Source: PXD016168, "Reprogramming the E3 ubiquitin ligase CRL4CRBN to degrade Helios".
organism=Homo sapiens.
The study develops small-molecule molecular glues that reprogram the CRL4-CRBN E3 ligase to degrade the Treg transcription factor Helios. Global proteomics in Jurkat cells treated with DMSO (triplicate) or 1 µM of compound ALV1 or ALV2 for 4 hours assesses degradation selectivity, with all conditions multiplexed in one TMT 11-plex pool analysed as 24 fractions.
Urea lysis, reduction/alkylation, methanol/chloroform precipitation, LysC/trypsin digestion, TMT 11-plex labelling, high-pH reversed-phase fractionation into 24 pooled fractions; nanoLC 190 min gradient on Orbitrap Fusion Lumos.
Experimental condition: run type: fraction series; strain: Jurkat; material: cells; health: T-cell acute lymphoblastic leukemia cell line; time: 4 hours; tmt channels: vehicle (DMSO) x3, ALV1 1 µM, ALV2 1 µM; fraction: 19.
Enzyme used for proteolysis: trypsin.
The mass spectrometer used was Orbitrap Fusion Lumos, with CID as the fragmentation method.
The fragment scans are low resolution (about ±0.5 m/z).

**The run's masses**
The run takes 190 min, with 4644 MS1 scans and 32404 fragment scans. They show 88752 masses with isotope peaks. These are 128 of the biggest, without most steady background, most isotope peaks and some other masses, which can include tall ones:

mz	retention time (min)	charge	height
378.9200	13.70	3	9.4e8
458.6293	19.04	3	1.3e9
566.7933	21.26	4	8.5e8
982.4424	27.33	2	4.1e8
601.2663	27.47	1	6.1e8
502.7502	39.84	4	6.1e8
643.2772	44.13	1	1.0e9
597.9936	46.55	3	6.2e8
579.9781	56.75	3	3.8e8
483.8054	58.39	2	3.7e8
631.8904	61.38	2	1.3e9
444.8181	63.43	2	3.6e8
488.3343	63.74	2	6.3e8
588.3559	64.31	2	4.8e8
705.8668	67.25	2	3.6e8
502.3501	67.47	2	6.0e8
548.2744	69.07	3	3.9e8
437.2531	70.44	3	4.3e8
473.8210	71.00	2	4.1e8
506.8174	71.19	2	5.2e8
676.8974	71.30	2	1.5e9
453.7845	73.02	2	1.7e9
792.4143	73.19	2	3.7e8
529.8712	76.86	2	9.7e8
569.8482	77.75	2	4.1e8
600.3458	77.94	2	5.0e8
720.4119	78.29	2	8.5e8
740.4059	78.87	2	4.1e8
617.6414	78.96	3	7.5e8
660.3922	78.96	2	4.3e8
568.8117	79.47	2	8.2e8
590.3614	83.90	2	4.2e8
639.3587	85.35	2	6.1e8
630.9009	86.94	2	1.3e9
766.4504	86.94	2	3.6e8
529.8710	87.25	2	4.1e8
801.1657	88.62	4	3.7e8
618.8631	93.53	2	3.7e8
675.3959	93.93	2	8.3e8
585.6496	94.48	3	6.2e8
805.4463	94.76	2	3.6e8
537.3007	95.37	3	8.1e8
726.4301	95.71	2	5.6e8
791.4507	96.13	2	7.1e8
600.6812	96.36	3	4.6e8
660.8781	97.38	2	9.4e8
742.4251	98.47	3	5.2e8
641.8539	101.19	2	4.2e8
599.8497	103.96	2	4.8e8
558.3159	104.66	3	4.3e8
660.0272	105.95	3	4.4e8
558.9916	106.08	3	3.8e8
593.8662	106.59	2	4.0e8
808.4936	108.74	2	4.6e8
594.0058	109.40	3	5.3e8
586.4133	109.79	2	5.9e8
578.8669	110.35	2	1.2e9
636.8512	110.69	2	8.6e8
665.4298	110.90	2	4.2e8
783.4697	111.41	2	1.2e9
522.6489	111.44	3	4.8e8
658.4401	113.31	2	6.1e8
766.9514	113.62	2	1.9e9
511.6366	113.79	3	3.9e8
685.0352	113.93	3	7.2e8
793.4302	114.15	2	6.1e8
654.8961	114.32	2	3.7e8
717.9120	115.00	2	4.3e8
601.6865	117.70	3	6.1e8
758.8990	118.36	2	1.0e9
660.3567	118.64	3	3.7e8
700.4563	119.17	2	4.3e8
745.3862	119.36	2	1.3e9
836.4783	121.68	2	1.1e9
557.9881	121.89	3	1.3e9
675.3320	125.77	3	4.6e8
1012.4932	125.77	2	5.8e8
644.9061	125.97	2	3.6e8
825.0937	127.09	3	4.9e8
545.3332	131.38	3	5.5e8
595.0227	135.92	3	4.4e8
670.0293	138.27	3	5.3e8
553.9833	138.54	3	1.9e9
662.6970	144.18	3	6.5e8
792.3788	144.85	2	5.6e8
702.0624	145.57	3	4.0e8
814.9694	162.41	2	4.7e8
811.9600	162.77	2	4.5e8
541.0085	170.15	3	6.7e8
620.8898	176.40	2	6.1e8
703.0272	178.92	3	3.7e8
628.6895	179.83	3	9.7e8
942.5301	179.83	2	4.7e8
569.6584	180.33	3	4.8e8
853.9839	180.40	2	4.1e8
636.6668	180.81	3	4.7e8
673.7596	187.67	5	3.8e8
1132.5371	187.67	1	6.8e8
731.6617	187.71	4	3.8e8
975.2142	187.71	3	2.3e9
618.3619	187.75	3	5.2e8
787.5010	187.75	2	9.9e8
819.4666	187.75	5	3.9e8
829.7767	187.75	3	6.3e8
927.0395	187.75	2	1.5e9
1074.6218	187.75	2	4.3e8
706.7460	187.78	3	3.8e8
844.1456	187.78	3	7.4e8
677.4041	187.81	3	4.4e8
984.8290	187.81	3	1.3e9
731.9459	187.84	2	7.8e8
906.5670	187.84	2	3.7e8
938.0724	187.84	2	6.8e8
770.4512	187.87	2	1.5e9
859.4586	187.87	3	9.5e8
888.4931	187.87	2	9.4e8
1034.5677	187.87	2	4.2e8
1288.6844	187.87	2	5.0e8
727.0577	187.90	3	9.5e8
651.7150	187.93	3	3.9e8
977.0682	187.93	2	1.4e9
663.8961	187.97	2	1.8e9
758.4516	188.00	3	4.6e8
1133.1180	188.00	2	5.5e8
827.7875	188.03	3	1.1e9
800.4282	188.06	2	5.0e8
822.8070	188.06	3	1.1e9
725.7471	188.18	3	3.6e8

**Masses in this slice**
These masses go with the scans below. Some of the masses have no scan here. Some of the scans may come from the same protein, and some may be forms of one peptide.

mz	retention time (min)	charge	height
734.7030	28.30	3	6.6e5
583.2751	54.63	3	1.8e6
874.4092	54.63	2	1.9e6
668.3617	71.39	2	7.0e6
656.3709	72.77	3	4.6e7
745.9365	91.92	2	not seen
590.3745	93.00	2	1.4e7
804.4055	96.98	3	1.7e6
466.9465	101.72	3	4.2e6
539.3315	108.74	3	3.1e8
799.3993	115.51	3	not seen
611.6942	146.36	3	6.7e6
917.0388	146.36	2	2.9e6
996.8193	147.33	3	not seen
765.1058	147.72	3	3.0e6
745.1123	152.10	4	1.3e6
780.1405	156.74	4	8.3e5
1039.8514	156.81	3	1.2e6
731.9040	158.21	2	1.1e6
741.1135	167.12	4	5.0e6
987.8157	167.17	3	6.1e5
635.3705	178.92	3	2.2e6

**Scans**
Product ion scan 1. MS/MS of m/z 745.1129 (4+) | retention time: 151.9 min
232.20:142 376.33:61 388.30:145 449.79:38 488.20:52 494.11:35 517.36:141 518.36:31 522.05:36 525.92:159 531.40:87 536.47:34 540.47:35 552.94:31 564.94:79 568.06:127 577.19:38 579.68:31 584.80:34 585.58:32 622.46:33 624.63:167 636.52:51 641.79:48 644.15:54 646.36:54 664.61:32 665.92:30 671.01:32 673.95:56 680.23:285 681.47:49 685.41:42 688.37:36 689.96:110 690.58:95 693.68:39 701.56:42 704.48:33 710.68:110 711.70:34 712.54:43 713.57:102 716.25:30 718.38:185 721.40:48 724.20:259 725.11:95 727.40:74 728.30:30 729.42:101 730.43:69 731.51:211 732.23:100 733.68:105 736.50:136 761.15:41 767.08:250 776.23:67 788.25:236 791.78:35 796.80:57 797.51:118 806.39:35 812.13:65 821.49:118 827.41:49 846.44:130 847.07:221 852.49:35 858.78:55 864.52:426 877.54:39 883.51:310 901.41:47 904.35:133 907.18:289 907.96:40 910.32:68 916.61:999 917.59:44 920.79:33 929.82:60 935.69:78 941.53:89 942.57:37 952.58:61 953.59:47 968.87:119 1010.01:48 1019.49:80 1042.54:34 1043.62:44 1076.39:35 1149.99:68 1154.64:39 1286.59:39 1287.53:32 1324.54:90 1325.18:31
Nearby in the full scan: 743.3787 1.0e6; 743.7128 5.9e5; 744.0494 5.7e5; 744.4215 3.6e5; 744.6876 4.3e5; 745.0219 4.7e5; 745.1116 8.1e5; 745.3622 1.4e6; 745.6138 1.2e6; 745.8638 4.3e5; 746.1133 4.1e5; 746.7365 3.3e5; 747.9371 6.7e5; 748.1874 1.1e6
Matched peaks: y2 (232.20) | y4 (388.30) | y5 (517.36) | y5+i (518.36) | b8²⁺ (568.06) | b9²⁺ (624.63) | b4 (688.37) | b10²⁺ (689.96) | b18³⁺ (767.08) | b12-H2O²⁺ (788.25) | b19³⁺ (821.49) | y7 (827.41) | b13²⁺ (846.44) | b20³⁺ (864.52) | b21³⁺ (883.51) | y8 (941.53) | y8+i (942.57) | b15²⁺ (968.87) | b16²⁺ (1019.49) | y9 (1042.54) | y11 (1286.59) | y11+i (1287.53) | b21²⁺ (1324.54)
Candidate: [TMT6plex]-HAHLTDTEIMTLVDETNM[Oxidation]YEGVGR (prob. 0.99)
From: Prefoldin subunit 1 (PFDN1, O60925)

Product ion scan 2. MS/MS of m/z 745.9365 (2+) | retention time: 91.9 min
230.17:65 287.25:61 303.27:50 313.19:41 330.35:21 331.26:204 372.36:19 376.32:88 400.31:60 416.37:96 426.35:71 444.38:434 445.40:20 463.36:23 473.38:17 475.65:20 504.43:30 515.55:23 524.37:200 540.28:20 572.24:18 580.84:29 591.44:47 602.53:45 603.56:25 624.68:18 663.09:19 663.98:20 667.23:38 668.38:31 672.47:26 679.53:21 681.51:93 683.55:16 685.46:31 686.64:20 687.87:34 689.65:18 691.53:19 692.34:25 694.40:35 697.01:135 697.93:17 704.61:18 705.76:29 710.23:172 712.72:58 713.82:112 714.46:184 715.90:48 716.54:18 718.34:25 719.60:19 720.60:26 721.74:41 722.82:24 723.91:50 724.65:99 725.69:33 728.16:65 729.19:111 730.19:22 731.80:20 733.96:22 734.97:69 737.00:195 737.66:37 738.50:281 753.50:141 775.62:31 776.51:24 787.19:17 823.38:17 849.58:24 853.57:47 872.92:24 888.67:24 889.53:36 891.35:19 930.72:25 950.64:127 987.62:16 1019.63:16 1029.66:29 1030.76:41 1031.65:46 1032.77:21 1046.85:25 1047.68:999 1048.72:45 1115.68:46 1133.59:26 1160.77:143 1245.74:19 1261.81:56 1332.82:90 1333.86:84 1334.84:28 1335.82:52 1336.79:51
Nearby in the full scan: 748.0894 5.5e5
Matched peaks: a1 (303.27) | b1 (331.26) | y1 (376.32) | a2 (416.37) | b2-H2O (426.35) | b2 (444.38) | b2+i (445.40) | y2 (504.43) | y7²⁺ or b3-NH3 (524.37) | y3 (591.44) | precursor-H2O²⁺ (737.00) | y4 (738.50) | b5 (753.50) | y5 (853.57) | y6 (950.64) | b7 (987.62) | y7-H2O (1029.66) | y7 (1047.68) | y7+i (1048.72) | b8 (1115.68) | y8 (1160.77)
Candidate: [TMT6plex]-TLPPDFSQK[TMT6plex] (prob. 0.99)
From: MBT domain-containing protein 1 (MBTD1, Q05BQ5)

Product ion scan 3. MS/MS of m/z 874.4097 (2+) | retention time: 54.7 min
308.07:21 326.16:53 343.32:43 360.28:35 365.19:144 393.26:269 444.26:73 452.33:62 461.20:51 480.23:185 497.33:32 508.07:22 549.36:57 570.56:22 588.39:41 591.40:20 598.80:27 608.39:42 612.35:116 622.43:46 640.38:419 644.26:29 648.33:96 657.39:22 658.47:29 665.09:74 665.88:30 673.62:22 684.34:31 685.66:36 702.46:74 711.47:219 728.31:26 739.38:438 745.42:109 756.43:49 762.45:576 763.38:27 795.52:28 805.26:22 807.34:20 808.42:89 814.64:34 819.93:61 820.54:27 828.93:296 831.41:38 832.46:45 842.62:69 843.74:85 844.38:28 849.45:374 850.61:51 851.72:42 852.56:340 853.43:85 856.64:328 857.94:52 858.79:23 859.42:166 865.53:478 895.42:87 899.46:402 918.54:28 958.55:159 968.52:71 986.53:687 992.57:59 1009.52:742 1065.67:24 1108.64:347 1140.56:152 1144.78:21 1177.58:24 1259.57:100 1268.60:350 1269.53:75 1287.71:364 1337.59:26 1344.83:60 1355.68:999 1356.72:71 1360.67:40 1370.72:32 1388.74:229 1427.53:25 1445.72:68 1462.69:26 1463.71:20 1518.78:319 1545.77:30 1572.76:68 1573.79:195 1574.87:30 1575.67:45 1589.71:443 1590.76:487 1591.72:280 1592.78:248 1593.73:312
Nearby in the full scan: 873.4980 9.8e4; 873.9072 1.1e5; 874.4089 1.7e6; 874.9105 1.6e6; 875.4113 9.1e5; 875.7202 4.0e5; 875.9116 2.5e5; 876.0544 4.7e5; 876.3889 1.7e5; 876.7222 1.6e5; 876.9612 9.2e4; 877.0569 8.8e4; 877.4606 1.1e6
Matched peaks: y3-NH3 (343.32) | y3 (360.28) | a1 (365.19) | b1 (393.26) | y4-NH3 (444.26) | a2 (452.33) | y4 (461.20) | b2 (480.23) | y5-NH3 (591.40) | y5 (608.39) | a3 (612.35) | b3-H2O (622.43) | b3 (640.38) | y6-NH3 (648.33) | a4 (711.47) | b4 (739.38) | y7-NH3 (745.42) | y7 (762.45) | y7+i (763.38) | y8-H2O (831.41) | y8-NH3 (832.46) | y8 (849.45) | y8+i (850.61) | precursor-H2O²⁺ (865.53) | b5 (899.46) | a6 (958.55) | b6-H2O (968.52) | b6 (986.53) | y9-NH3 (992.57) | y9 (1009.52) | y10 (1108.64) | b8 (1140.56) | a9 (1259.57) | y11 (1268.60) | y11+i (1269.53) | b9 (1287.71) | y12-H2O (1337.59) | y12 (1355.68) | y12+i (1356.72) | a10 (1360.67) | b10-H2O (1370.72) | b10 (1388.74) | b11 (1445.72) | a12 (1545.77) | b12 (1573.79) | b12+i (1574.87)
Candidate: [TMT6plex]-YSC[Carbamidomethyl]VC[Carbamidomethyl]SPGFTGQR (prob. 0.99)
From: Neurogenic locus notch homolog protein 2 (NOTCH2, Q04721)

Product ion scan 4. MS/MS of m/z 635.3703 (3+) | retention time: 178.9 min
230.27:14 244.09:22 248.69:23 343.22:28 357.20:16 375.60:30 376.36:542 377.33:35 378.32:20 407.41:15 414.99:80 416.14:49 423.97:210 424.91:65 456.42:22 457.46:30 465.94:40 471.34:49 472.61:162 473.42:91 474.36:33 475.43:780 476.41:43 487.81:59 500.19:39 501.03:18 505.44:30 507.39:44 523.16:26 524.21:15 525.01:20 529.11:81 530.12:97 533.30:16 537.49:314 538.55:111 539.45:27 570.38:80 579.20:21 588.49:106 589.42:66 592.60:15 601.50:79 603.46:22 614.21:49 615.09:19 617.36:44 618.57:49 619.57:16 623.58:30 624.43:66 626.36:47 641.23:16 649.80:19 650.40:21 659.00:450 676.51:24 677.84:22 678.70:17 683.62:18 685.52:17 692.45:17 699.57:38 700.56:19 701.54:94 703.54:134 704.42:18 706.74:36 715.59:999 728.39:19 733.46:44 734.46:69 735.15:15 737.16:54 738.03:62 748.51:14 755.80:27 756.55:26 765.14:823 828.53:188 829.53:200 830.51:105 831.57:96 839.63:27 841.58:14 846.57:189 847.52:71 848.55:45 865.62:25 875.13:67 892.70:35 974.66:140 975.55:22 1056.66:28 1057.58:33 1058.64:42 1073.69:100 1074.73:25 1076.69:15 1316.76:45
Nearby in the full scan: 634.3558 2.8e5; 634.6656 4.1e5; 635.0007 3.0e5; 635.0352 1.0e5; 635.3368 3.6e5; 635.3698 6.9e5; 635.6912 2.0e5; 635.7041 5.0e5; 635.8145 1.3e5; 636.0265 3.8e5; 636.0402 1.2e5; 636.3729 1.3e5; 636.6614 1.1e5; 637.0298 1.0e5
Matched peaks: y1 (376.36) | y1+i (377.33) | b6²⁺ (423.97) | y6²⁺ (465.94) | y2 (475.43) | b7²⁺ (487.81) | y7²⁺ (530.12) | b8²⁺ (537.49) | y3 (588.49) | b9²⁺ (601.50) | b4 (676.51) | y4 (703.54) | y4+i (704.42) | b5 (733.46) | b12²⁺ (765.14) | b6-H2O (828.53) | y5 (831.57) | b6 (846.57) | b6+i (847.52) | b7 (974.66) | b7+i (975.55) | b8-NH3 (1056.66) | y7 (1058.64) | b8 (1073.69) | b8+i (1074.73) | b10 (1316.76)
Candidate: [TMT6plex]-MDISGLQVQDIVK[TMT6plex] (prob. 0.99)
From: FYVE, RhoGEF and PH domain-containing protein 3 (FGD3, Q5JSP0)

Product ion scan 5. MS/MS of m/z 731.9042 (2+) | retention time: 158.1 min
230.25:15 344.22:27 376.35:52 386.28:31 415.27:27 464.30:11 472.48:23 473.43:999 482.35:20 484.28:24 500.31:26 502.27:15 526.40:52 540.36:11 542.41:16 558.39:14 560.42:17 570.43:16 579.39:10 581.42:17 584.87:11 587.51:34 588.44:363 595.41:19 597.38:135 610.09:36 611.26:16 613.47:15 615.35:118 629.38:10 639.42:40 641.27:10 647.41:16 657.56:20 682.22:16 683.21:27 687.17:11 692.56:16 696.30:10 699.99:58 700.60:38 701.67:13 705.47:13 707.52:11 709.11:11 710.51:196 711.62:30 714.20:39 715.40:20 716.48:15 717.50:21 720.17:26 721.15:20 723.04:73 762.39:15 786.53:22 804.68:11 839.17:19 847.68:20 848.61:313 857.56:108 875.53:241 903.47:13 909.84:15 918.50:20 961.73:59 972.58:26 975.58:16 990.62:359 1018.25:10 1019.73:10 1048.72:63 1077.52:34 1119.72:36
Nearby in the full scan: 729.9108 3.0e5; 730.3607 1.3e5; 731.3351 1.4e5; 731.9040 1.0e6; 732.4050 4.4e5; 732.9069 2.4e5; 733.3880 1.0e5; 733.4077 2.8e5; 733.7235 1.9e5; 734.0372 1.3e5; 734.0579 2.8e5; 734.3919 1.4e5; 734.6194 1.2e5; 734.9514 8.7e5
Matched peaks: b3 (344.22) | y1 (376.35) | b4 (415.27) | y2 (473.43) | b5-H2O (484.28) | y3 (588.44) | b6-H2O (597.38) | y9²⁺ (610.09) | b6 (615.35) | b7-H2O (710.51) | b7-H2O+i (711.62) | y4-H2O (717.50) | precursor-H2O²⁺ (723.04) | y5 (848.61) | b8-H2O (857.56) | b8 (875.53) | y6 (961.73) | b9-H2O (972.58) | b9 (990.62) | y7 (1048.72) | y8 (1119.72)
Candidate: DEVASLLFDPK[TMT6plex] (prob. 0.99)
From: HEAT repeat-containing protein 1 (HEATR1, Q9H583)

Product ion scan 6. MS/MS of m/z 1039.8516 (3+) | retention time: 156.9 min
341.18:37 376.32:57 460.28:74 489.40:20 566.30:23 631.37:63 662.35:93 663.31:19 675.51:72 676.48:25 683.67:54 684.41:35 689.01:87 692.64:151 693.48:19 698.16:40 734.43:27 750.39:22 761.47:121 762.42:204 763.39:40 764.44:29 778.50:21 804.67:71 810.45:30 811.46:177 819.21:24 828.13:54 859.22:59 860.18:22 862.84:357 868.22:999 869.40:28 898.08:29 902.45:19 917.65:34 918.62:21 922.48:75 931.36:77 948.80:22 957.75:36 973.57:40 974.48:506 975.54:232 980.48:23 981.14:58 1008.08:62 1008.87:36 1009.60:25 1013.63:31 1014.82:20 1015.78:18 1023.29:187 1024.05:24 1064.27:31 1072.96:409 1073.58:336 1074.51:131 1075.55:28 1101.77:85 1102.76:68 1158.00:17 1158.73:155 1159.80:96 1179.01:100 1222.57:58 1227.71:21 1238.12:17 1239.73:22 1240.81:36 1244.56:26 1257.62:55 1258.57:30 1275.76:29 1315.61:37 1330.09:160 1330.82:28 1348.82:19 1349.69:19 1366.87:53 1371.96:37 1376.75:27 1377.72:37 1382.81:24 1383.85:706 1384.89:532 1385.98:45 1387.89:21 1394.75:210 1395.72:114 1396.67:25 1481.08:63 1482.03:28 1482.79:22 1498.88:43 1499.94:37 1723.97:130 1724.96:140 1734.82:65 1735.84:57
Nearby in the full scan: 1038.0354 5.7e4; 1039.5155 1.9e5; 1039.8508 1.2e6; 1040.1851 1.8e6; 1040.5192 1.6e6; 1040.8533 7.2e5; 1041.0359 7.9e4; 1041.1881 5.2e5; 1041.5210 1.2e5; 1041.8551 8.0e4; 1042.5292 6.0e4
Matched peaks: y1 (376.32) | b2 (460.28) | b4 (631.37) | y3 (675.51) | y3+i (676.48) | b11-H2O²⁺ (689.01) | y10²⁺ (692.64) | a5 (734.43) | b5 (762.42) | b5+i (763.39) | y4 (804.67) | b13²⁺ (810.45) | y13²⁺ (862.84) | b14²⁺ or y21³⁺ (868.22) | y5 (917.65) | y5+i (918.62) | b7 (974.48) | b7+i (975.54) | b16²⁺ (980.48) | y16²⁺ (1023.29) | y17²⁺ (1072.96) | b8 (1073.58) | b8+i (1074.51) | y7 (1101.77) | y7+i (1102.76) | y8 (1158.73) | y8+i (1159.80) | y19²⁺ (1179.01) | b10 (1257.62) | b10+i (1258.57) | y22²⁺ (1330.09) | y10-NH3 (1366.87) | b23²⁺ (1371.96) | b11-H2O (1376.75) | b11-NH3 (1377.72) | y10 (1383.85) | y10+i (1384.89) | b11 (1394.75) | b11+i (1395.72) | y11 (1498.88) | y11+i (1499.94) | y13 (1723.97) | y13+i (1724.96) | b14 (1734.82) | b14+i (1735.84)
Candidate: [TMT6plex]-DDGNMPDVPSHPQDPQGPSLEWLK[TMT6plex] (prob. 0.99)
From: NADH dehydrogenase [ubiquinone] 1 alpha subcomplex subunit 3 (NDUFA3, O95167)

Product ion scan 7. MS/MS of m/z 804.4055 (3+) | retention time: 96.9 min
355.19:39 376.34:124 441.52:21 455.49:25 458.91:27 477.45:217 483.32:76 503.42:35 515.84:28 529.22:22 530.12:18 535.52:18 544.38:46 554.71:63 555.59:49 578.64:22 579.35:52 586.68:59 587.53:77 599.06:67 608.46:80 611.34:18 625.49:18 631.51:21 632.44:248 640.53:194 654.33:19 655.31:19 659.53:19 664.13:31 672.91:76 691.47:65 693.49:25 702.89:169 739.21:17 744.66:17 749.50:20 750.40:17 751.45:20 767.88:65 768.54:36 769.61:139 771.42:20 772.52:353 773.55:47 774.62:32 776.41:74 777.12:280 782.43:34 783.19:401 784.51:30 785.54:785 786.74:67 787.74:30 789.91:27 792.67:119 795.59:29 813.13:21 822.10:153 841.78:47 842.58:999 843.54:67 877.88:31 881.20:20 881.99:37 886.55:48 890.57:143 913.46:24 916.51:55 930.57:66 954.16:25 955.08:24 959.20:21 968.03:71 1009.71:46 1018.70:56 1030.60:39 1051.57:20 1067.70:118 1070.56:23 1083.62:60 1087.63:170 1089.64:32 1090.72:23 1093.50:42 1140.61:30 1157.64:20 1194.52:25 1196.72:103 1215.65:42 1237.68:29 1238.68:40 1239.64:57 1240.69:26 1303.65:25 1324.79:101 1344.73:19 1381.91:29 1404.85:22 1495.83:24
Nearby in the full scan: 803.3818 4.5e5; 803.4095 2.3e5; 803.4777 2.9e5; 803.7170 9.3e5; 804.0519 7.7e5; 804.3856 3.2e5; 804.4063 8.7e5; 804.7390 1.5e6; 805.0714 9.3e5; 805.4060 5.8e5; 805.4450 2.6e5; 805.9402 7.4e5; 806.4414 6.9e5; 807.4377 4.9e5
Matched peaks: y1 (376.34) | y2 (477.45) | b2 (503.42) | y8²⁺ (608.46) | b3 (632.44) | y3 (640.53) | y9²⁺ (672.91) | b10²⁺ (691.47) | y4 (769.61) | y11²⁺ (785.54) | b12²⁺ (822.10) | b5 (842.58) | b5+i (843.54) | b13²⁺ (886.55) | y13²⁺ (890.57) | y5 (916.51) | b14²⁺ (968.03) | y6 (1030.60) | b7 (1067.70) | y7 (1087.63) | b8 (1196.72) | y8 (1215.65) | b9 (1324.79) | y9 (1344.73) | b10 (1381.91) | b11 (1495.83)
Candidate: [TMT6plex]-C[Carbamidomethyl]LEPLPQEQGNM[Oxidation]EYTK[TMT6plex] (prob. 0.99)
From: HEAT repeat-containing protein 1 (HEATR1, Q9H583)

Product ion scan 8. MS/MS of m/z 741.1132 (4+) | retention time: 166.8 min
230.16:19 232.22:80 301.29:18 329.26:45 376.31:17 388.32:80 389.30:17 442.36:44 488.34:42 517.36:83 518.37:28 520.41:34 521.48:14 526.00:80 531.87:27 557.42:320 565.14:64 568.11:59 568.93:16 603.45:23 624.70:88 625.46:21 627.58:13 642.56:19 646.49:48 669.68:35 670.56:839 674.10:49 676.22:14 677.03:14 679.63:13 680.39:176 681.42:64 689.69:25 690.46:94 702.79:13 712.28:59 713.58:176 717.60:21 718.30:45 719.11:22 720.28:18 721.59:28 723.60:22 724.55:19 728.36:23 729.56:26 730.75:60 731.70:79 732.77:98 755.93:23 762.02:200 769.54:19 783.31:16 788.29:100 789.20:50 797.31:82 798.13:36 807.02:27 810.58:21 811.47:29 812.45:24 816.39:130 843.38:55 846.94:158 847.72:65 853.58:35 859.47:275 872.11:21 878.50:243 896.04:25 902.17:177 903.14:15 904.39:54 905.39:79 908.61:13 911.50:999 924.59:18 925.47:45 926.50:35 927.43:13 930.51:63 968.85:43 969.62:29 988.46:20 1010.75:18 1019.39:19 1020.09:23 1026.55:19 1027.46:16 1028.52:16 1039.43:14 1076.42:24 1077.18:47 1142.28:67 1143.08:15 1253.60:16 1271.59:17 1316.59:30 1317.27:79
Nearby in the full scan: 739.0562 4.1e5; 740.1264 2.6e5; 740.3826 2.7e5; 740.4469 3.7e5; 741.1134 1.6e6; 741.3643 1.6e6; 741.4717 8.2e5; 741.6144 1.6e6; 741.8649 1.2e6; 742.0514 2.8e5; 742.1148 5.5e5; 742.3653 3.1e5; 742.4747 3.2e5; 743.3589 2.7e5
Relative to scan 1, the neutral mass is about 16.00 Da lighter. Shared peaks include scan 1's b9²⁺, b13²⁺, y2, y4 and y5. Shifted by that mass: scan 1's y7 to 811.47, y8 to 925.47.
Matched peaks: y2 (232.22) | y4 (388.32) | y4+i (389.30) | y5 (517.36) | y5+i (518.37) | b12-H2O³⁺ (526.00) | b3-H2O (557.42) | b9²⁺ (624.70) | b4-H2O (670.56) | y6 (680.39) | y6+i (681.42) | y13-H2O²⁺ (732.77) | b12-H2O²⁺ (788.29) | b12²⁺ (797.31) | y7 (811.47) | b13²⁺ (846.94) | y8 (925.47)
Candidate: [TMT6plex]-HAHLTDTEIMTLVDETNMYEGVGR (prob. 0.99)
From: Prefoldin subunit 1 (PFDN1, O60925)

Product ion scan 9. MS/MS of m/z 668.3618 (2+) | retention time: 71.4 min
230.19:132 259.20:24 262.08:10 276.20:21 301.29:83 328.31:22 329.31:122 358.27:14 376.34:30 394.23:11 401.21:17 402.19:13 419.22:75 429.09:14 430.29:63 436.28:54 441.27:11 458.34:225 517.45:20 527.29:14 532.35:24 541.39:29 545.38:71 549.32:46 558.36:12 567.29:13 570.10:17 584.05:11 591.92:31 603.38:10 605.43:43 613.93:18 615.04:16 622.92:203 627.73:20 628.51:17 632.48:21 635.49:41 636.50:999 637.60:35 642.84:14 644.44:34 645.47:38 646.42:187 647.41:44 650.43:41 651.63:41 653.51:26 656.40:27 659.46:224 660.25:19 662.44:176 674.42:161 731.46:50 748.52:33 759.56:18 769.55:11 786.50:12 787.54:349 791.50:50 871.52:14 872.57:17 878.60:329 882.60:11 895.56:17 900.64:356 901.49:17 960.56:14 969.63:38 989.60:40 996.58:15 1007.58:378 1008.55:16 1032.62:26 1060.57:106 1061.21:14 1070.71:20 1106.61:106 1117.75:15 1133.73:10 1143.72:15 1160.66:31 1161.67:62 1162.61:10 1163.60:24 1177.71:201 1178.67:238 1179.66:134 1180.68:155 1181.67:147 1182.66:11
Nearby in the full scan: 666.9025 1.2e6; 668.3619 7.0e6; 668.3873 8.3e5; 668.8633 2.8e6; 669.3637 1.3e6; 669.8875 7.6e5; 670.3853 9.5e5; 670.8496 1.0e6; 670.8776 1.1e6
Matched peaks: y2-NH3 (259.20) | y2 (276.20) | a1 (301.29) | b1 (329.31) | y3-NH3 (419.22) | a2 (430.29) | y3 (436.28) | b2 (458.34) | a3 (517.45) | y4-NH3 (532.35) | b3 (545.38) | y4 (549.32) | y5-H2O (644.44) | y5-NH3 (645.47) | a4 (646.42) | b4-H2O (656.40) | precursor-H2O²⁺ (659.46) | y5 (662.44) | b4 (674.42) | b5 (787.54) | y6 (791.50) | y7 (878.60) | b6 (900.64) | b6+i (901.49) | y8-H2O (989.60) | y8 (1007.58) | y8+i (1008.55) | a7 (1032.62) | b7 (1060.57) | b8 (1161.67) | b8+i (1162.61)
Candidate: [TMT6plex]-VESELLC[Carbamidomethyl]TR (prob. 0.99)
From: Zinc finger protein Gfi-1 (GFI1, Q99684)

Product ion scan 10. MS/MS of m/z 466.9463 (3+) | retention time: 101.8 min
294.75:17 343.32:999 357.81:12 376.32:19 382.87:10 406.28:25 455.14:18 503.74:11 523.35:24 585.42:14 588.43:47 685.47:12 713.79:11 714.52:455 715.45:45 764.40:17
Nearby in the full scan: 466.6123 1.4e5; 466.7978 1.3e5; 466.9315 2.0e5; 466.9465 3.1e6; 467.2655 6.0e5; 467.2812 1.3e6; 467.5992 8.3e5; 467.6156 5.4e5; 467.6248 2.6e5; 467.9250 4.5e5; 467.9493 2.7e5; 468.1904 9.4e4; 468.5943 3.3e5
Matched peaks: b1 or y4²⁺ (343.32) | b5²⁺ (406.28) | b3 (585.42) | y3 (588.43) | y4 (685.47) | b4 (714.52) | b4+i (715.45)
Candidate: [TMT6plex]-IELEPPDK[TMT6plex] (prob. 0.99)
From: HEAT repeat-containing protein 1 (HEATR1, Q9H583)

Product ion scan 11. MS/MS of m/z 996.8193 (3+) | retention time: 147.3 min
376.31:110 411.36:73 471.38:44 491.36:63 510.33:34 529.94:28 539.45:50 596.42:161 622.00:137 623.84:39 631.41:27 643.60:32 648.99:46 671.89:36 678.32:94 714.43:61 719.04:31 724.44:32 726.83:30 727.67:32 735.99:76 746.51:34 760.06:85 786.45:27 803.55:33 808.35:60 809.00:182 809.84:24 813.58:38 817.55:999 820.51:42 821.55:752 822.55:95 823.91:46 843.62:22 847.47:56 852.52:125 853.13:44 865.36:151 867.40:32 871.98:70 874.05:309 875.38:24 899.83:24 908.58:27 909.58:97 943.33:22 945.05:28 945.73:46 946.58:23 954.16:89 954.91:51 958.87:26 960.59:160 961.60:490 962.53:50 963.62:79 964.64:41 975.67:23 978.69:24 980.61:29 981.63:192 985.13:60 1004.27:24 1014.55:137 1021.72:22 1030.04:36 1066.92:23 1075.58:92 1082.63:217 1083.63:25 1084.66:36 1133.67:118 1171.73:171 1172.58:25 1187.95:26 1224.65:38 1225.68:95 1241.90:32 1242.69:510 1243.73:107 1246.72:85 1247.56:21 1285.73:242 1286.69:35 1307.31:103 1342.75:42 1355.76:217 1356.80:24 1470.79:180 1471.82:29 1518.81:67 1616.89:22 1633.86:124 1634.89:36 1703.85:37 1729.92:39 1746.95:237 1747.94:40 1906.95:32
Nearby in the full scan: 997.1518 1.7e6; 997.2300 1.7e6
Matched peaks: y1 (376.31) | y5²⁺ (411.36) | b3 (471.38) | y6²⁺ (491.36) | y2 (539.45) | y3 (596.42) | y8²⁺ (622.00) | b4 (631.41) | b11²⁺ (671.89) | y9²⁺ (678.32) | y4 (724.44) | b12²⁺ (735.99) | b5 (746.51) | y10²⁺ (760.06) | y5-H2O (803.55) | b13²⁺ (817.55) | y5 (821.55) | y5+i (822.55) | y11²⁺ (823.91) | b6 (847.47) | y12²⁺ (852.52) | b14²⁺ (874.05) | y13²⁺ (909.58) | b15-H2O²⁺ (945.05) | b15²⁺ (954.16) | b7 (961.60) | b7+i (962.53) | y6-H2O (963.62) | y6 (981.63) | y15²⁺ (1014.55) | b17-H2O²⁺ (1075.58) | y7 (1082.63) | y7+i (1083.63) | b17²⁺ (1084.66) | b9 (1171.73) | b9+i (1172.58) | y8-H2O (1224.65) | b20²⁺ or y8-NH3 (1225.68) | y8 (1242.69) | y8+i (1243.73) | b10 (1285.73) | b10+i (1286.69) | b21²⁺ or y20-H2O²⁺ (1307.31) | b11 (1342.75) | y9 (1355.76) | y9+i (1356.80) | b12 (1470.79) | b12+i (1471.82) | y10 (1518.81) | b13 (1633.86) | b13+i (1634.89) | y12 (1703.85) | b14-NH3 (1729.92) | b14 (1746.95) | b14+i (1747.94) | b15 (1906.95)
Candidate: [TMT6plex]-GALC[Carbamidomethyl]DTNPLNGQYIC[Carbamidomethyl]TC[Carbamidomethyl]PQGYK[TMT6plex] (prob. 0.99)
From: Neurogenic locus notch homolog protein 2 (NOTCH2, Q04721)

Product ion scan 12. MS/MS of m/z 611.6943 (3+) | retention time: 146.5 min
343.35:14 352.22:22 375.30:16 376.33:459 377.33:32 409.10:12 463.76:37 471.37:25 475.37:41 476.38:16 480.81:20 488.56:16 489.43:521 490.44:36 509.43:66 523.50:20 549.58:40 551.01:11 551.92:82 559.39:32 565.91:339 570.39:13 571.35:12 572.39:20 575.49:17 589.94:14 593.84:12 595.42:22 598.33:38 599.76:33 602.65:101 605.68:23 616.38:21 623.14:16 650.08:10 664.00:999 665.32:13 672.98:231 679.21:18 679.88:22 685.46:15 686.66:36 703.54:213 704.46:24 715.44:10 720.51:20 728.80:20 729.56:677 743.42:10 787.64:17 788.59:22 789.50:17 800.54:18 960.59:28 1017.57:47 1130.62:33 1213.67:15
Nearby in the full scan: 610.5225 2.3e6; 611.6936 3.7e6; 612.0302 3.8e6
Matched peaks: y4²⁺ (352.22) | y1 (376.33) | y1+i (377.33) | y2-H2O (471.37) | y2 (489.43) | y2+i (490.44) | b10²⁺ (509.43) | b11²⁺ (565.91) | y3 (602.65) | b12²⁺ (616.38) | b13-H2O²⁺ (664.00) | b13²⁺ (672.98) | y4 (703.54) | y4+i (704.46) | b14²⁺ (729.56) | b8 (800.54) | b9 (960.59) | b10 (1017.57) | b11 (1130.62)
Candidate: [TMT6plex]-LTGAGGGGC[Carbamidomethyl]GITLLK[TMT6plex] (prob. 0.99)
From: Mevalonate kinase (MVK, Q03426)

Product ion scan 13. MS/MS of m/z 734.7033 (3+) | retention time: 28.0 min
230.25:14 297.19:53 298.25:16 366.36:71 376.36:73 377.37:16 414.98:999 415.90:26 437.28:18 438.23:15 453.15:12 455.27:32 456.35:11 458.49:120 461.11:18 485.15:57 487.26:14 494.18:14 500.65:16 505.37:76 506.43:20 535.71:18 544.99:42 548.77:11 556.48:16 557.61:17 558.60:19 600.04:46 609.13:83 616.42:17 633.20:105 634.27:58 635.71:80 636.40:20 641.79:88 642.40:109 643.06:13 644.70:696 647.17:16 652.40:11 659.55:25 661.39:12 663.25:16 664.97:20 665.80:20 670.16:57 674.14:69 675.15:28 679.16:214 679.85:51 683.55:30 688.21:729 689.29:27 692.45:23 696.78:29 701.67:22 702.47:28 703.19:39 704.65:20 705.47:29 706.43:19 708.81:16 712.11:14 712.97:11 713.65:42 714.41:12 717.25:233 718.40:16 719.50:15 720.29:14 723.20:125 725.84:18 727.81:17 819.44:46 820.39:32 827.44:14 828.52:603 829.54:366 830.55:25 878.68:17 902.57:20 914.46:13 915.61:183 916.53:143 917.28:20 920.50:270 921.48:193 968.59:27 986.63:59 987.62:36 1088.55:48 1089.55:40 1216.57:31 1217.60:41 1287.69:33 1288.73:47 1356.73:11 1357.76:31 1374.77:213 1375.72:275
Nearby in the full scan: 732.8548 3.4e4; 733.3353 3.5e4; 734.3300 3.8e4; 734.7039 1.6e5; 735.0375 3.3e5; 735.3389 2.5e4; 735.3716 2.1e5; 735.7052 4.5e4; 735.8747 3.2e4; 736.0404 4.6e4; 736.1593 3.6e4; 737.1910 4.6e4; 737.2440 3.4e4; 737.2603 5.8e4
Matched peaks: y4²⁺ (366.36) | y5²⁺ (414.98) | y6²⁺ (458.49) | y2 (505.37) | y2+i (506.43) | b9²⁺ (544.99) | b10²⁺ (609.13) | y10-H2O²⁺ (633.20) | y10²⁺ (641.79) | b11²⁺ (644.70) | b12-H2O²⁺ (679.16) | b12²⁺ (688.21) | y11²⁺ (692.45) | b6 (819.44) | y5 (828.52) | y5+i (829.54) | b7-H2O (902.57) | y6 (915.61) | b7 (920.50) | b7+i (921.48) | y7-H2O (968.59) | y7 (986.63) | y7+i (987.62) | b9 (1088.55) | b9+i (1089.55) | b10 (1216.57) | b11 (1287.69) | b12 (1374.77)
Candidate: [TMT6plex]-SSQDGDTPAQASPPEEK[TMT6plex] (prob. 0.99)
From: Rho GTPase-activating protein 27 (ARHGAP27, Q6ZUM4)

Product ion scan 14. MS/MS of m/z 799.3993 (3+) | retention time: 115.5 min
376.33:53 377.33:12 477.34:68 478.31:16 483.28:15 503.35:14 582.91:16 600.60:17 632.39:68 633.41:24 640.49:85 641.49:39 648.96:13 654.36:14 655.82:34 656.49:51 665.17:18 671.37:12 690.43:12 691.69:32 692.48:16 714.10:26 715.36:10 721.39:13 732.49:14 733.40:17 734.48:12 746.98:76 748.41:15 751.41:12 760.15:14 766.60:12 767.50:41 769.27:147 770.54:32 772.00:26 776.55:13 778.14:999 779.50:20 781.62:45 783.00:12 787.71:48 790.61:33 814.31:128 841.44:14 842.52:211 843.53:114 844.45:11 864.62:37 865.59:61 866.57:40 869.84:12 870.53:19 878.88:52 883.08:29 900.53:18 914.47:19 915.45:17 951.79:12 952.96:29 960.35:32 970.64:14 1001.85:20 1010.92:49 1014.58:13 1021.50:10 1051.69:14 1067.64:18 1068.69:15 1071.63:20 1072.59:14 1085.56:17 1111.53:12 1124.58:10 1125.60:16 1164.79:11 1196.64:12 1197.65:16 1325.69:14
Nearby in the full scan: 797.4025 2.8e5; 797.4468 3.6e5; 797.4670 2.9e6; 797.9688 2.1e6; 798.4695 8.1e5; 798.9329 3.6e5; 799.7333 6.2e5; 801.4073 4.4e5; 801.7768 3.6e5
Matched peaks: y1 (376.33) | y1+i (377.33) | y2 (477.34) | y2+i (478.31) | b3 (632.39) | b3+i (633.41) | y3 (640.49) | y3+i (641.49) | y9-H2O²⁺ (656.49) | y11²⁺ (778.14) | b12²⁺ (814.31) | b5 (842.52) | b5+i (843.53) | b13²⁺ (878.88) | y13²⁺ (883.08) | b15²⁺ (1010.92)
Candidate: [TMT6plex]-C[Carbamidomethyl]LEPLPQEQ[Deamidated]GNMEYTK[TMT6plex] (prob. 0.50); alternatively [TMT6plex]-C[Carbamidomethyl]LEPLPQ[Deamidated]EQGNMEYTK[TMT6plex] (prob. 0.45)
Too few site-determining ions to place the modification firmly.
From: HEAT repeat-containing protein 1 (HEATR1, Q9H583)

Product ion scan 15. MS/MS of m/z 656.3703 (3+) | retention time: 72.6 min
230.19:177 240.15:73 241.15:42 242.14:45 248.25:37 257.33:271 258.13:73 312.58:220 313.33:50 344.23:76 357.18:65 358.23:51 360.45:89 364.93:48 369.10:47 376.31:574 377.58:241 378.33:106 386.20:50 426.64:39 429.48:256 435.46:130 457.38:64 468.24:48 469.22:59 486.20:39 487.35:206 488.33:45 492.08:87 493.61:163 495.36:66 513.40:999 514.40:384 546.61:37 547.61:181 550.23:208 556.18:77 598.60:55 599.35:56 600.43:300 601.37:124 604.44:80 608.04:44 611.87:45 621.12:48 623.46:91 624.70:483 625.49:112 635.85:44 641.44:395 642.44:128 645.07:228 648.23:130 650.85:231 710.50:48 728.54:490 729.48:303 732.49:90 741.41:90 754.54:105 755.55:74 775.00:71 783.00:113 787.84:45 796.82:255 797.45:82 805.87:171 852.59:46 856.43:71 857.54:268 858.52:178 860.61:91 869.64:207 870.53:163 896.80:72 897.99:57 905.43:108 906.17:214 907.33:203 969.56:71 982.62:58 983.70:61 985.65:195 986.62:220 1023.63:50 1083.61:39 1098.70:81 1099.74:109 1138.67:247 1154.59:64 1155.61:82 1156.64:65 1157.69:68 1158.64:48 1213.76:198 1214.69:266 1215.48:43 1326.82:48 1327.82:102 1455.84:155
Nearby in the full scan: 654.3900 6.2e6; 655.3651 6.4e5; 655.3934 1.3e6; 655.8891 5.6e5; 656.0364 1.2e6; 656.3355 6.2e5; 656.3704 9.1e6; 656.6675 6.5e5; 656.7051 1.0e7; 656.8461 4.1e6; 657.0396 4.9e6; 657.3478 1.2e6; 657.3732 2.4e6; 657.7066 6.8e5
Matched peaks: y2²⁺ (257.33) | y1 (376.31) | b5²⁺ (429.48) | y5²⁺ (435.46) | b2 (487.35) | b2+i (488.33) | y6²⁺ (492.08) | b6²⁺ (493.61) | y2-H2O (495.36) | y2 (513.40) | y2+i (514.40) | b3 (600.43) | b3+i (601.37) | y3-H2O (623.46) | y3 (641.44) | y3+i (642.44) | b4-H2O (710.50) | y10²⁺ (741.41) | y4 (754.54) | b11²⁺ or y11-H2O²⁺ (796.82) | y11²⁺ (805.87) | y5-NH3 (852.59) | b5 (857.54) | b5+i (858.52) | y5 (869.64) | y6 (982.62) | b6 (985.65) | b7 (1098.70) | b8 (1213.76) | b9 (1326.82)
Candidate: [TMT6plex]-QELQEQLDLQHK[TMT6plex] (prob. 0.99)
From: Mitotic spindle assembly checkpoint protein MAD1 (MAD1L1, Q9Y6D9)

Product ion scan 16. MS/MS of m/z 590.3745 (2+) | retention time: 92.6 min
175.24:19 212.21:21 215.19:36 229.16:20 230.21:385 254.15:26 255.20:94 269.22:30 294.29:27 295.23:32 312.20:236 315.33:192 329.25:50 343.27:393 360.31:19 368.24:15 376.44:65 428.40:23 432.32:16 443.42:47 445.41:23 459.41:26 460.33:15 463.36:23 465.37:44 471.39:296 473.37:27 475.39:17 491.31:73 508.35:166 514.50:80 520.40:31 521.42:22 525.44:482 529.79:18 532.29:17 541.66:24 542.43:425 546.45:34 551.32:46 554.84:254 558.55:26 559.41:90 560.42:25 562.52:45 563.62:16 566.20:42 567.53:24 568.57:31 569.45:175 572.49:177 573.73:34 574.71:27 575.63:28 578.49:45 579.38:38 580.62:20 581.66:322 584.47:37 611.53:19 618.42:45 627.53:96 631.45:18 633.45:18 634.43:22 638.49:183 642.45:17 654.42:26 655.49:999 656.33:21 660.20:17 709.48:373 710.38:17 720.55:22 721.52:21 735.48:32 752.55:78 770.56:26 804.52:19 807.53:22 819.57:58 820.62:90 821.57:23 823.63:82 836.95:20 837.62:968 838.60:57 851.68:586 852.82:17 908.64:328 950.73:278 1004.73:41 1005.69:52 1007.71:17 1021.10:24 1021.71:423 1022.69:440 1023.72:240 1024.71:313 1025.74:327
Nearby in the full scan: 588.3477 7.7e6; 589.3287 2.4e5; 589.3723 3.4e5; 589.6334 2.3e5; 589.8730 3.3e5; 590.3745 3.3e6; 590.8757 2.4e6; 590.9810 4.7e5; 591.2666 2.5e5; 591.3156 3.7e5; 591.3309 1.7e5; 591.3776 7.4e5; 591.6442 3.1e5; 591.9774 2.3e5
Matched peaks: y1 (175.24) | y2-NH3 (255.20) | y3-NH3 (312.20) | a1 (315.33) | y3 (329.25) | b1 (343.27) | y4 (428.40) | a2 (443.42) | b2 (471.39) | y5-NH3 (508.35) | a3 (514.50) | y5 (525.44) | b3 (542.43) | precursor-H2O²⁺ (581.66) | a4 (627.53) | y6 (638.49) | b4 (655.49) | b4+i (656.33) | y7 (709.48) | y7+i (710.38) | b5-NH3 (735.48) | b5 (752.55) | y8-H2O (819.57) | y8-NH3 (820.62) | y8-NH3+i (821.57) | a6 (823.63) | y8 (837.62) | y8+i (838.60) | b6 (851.68) | b6+i (852.82) | b7 (908.64) | b8 (1005.69)
Candidate: [TMT6plex]-LQALPVGPR (prob. 0.99)
From: FYVE, RhoGEF and PH domain-containing protein 3 (FGD3, Q5JSP0)

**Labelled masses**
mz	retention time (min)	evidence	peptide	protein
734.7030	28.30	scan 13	[TMT6plex]-SSQDGDTPAQASPPEEK[TMT6plex]	ARHGAP27
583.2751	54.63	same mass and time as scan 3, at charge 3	[TMT6plex]-YSC[Carbamidomethyl]VC[Carbamidomethyl]SPGFTGQR	NOTCH2
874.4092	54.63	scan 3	[TMT6plex]-YSC[Carbamidomethyl]VC[Carbamidomethyl]SPGFTGQR	NOTCH2
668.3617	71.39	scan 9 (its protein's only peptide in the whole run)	[TMT6plex]-VESELLC[Carbamidomethyl]TR	GFI1 (rests on one peptide)
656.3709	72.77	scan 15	[TMT6plex]-QELQEQLDLQHK[TMT6plex]	MAD1L1
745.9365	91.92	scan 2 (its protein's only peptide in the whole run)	[TMT6plex]-TLPPDFSQK[TMT6plex]	MBTD1 (rests on one peptide)
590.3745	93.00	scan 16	[TMT6plex]-LQALPVGPR	FGD3
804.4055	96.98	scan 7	[TMT6plex]-C[Carbamidomethyl]LEPLPQEQGNM[Oxidation]EYTK[TMT6plex]	HEATR1
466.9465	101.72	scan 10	[TMT6plex]-IELEPPDK[TMT6plex]	HEATR1
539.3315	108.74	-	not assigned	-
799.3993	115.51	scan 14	[TMT6plex]-C[Carbamidomethyl]LEPLPQEQ[Deamidated]GNMEYTK[TMT6plex] (site uncertain)	HEATR1
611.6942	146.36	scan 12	[TMT6plex]-LTGAGGGGC[Carbamidomethyl]GITLLK[TMT6plex]	MVK
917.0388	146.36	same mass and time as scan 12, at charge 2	[TMT6plex]-LTGAGGGGC[Carbamidomethyl]GITLLK[TMT6plex]	MVK
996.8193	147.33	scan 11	[TMT6plex]-GALC[Carbamidomethyl]DTNPLNGQYIC[Carbamidomethyl]TC[Carbamidomethyl]PQGYK[TMT6plex]	NOTCH2
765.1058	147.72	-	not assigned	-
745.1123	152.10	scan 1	[TMT6plex]-HAHLTDTEIMTLVDETNM[Oxidation]YEGVGR	PFDN1
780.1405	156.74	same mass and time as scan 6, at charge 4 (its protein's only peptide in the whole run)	[TMT6plex]-DDGNMPDVPSHPQDPQGPSLEWLK[TMT6plex]	NDUFA3 (rests on one peptide)
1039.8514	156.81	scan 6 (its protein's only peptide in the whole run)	[TMT6plex]-DDGNMPDVPSHPQDPQGPSLEWLK[TMT6plex]	NDUFA3 (rests on one peptide)
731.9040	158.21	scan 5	DEVASLLFDPK[TMT6plex]	HEATR1
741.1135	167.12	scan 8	[TMT6plex]-HAHLTDTEIMTLVDETNMYEGVGR	PFDN1
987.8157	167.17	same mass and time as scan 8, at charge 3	[TMT6plex]-HAHLTDTEIMTLVDETNMYEGVGR	PFDN1
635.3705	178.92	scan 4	[TMT6plex]-MDISGLQVQDIVK[TMT6plex]	FGD3

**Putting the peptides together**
- Scans 3 and 11: 2 peptides of Neurogenic locus notch homolog protein 2 (NOTCH2, Q04721). These scans cover residues 387-408 and 666-678 of its 2471 residues.
- Scans 4 and 16: 2 peptides of FYVE, RhoGEF and PH domain-containing protein 3 (FGD3, Q5JSP0). These scans cover residues 32-40 and 419-431 of its 725 residues.
- Scans 5, 7, 10 and 14: 3 peptides of HEAT repeat-containing protein 1 (HEATR1, Q9H583). These scans cover residues 24-34, 1163-1170 and 1237-1252 of its 2144 residues.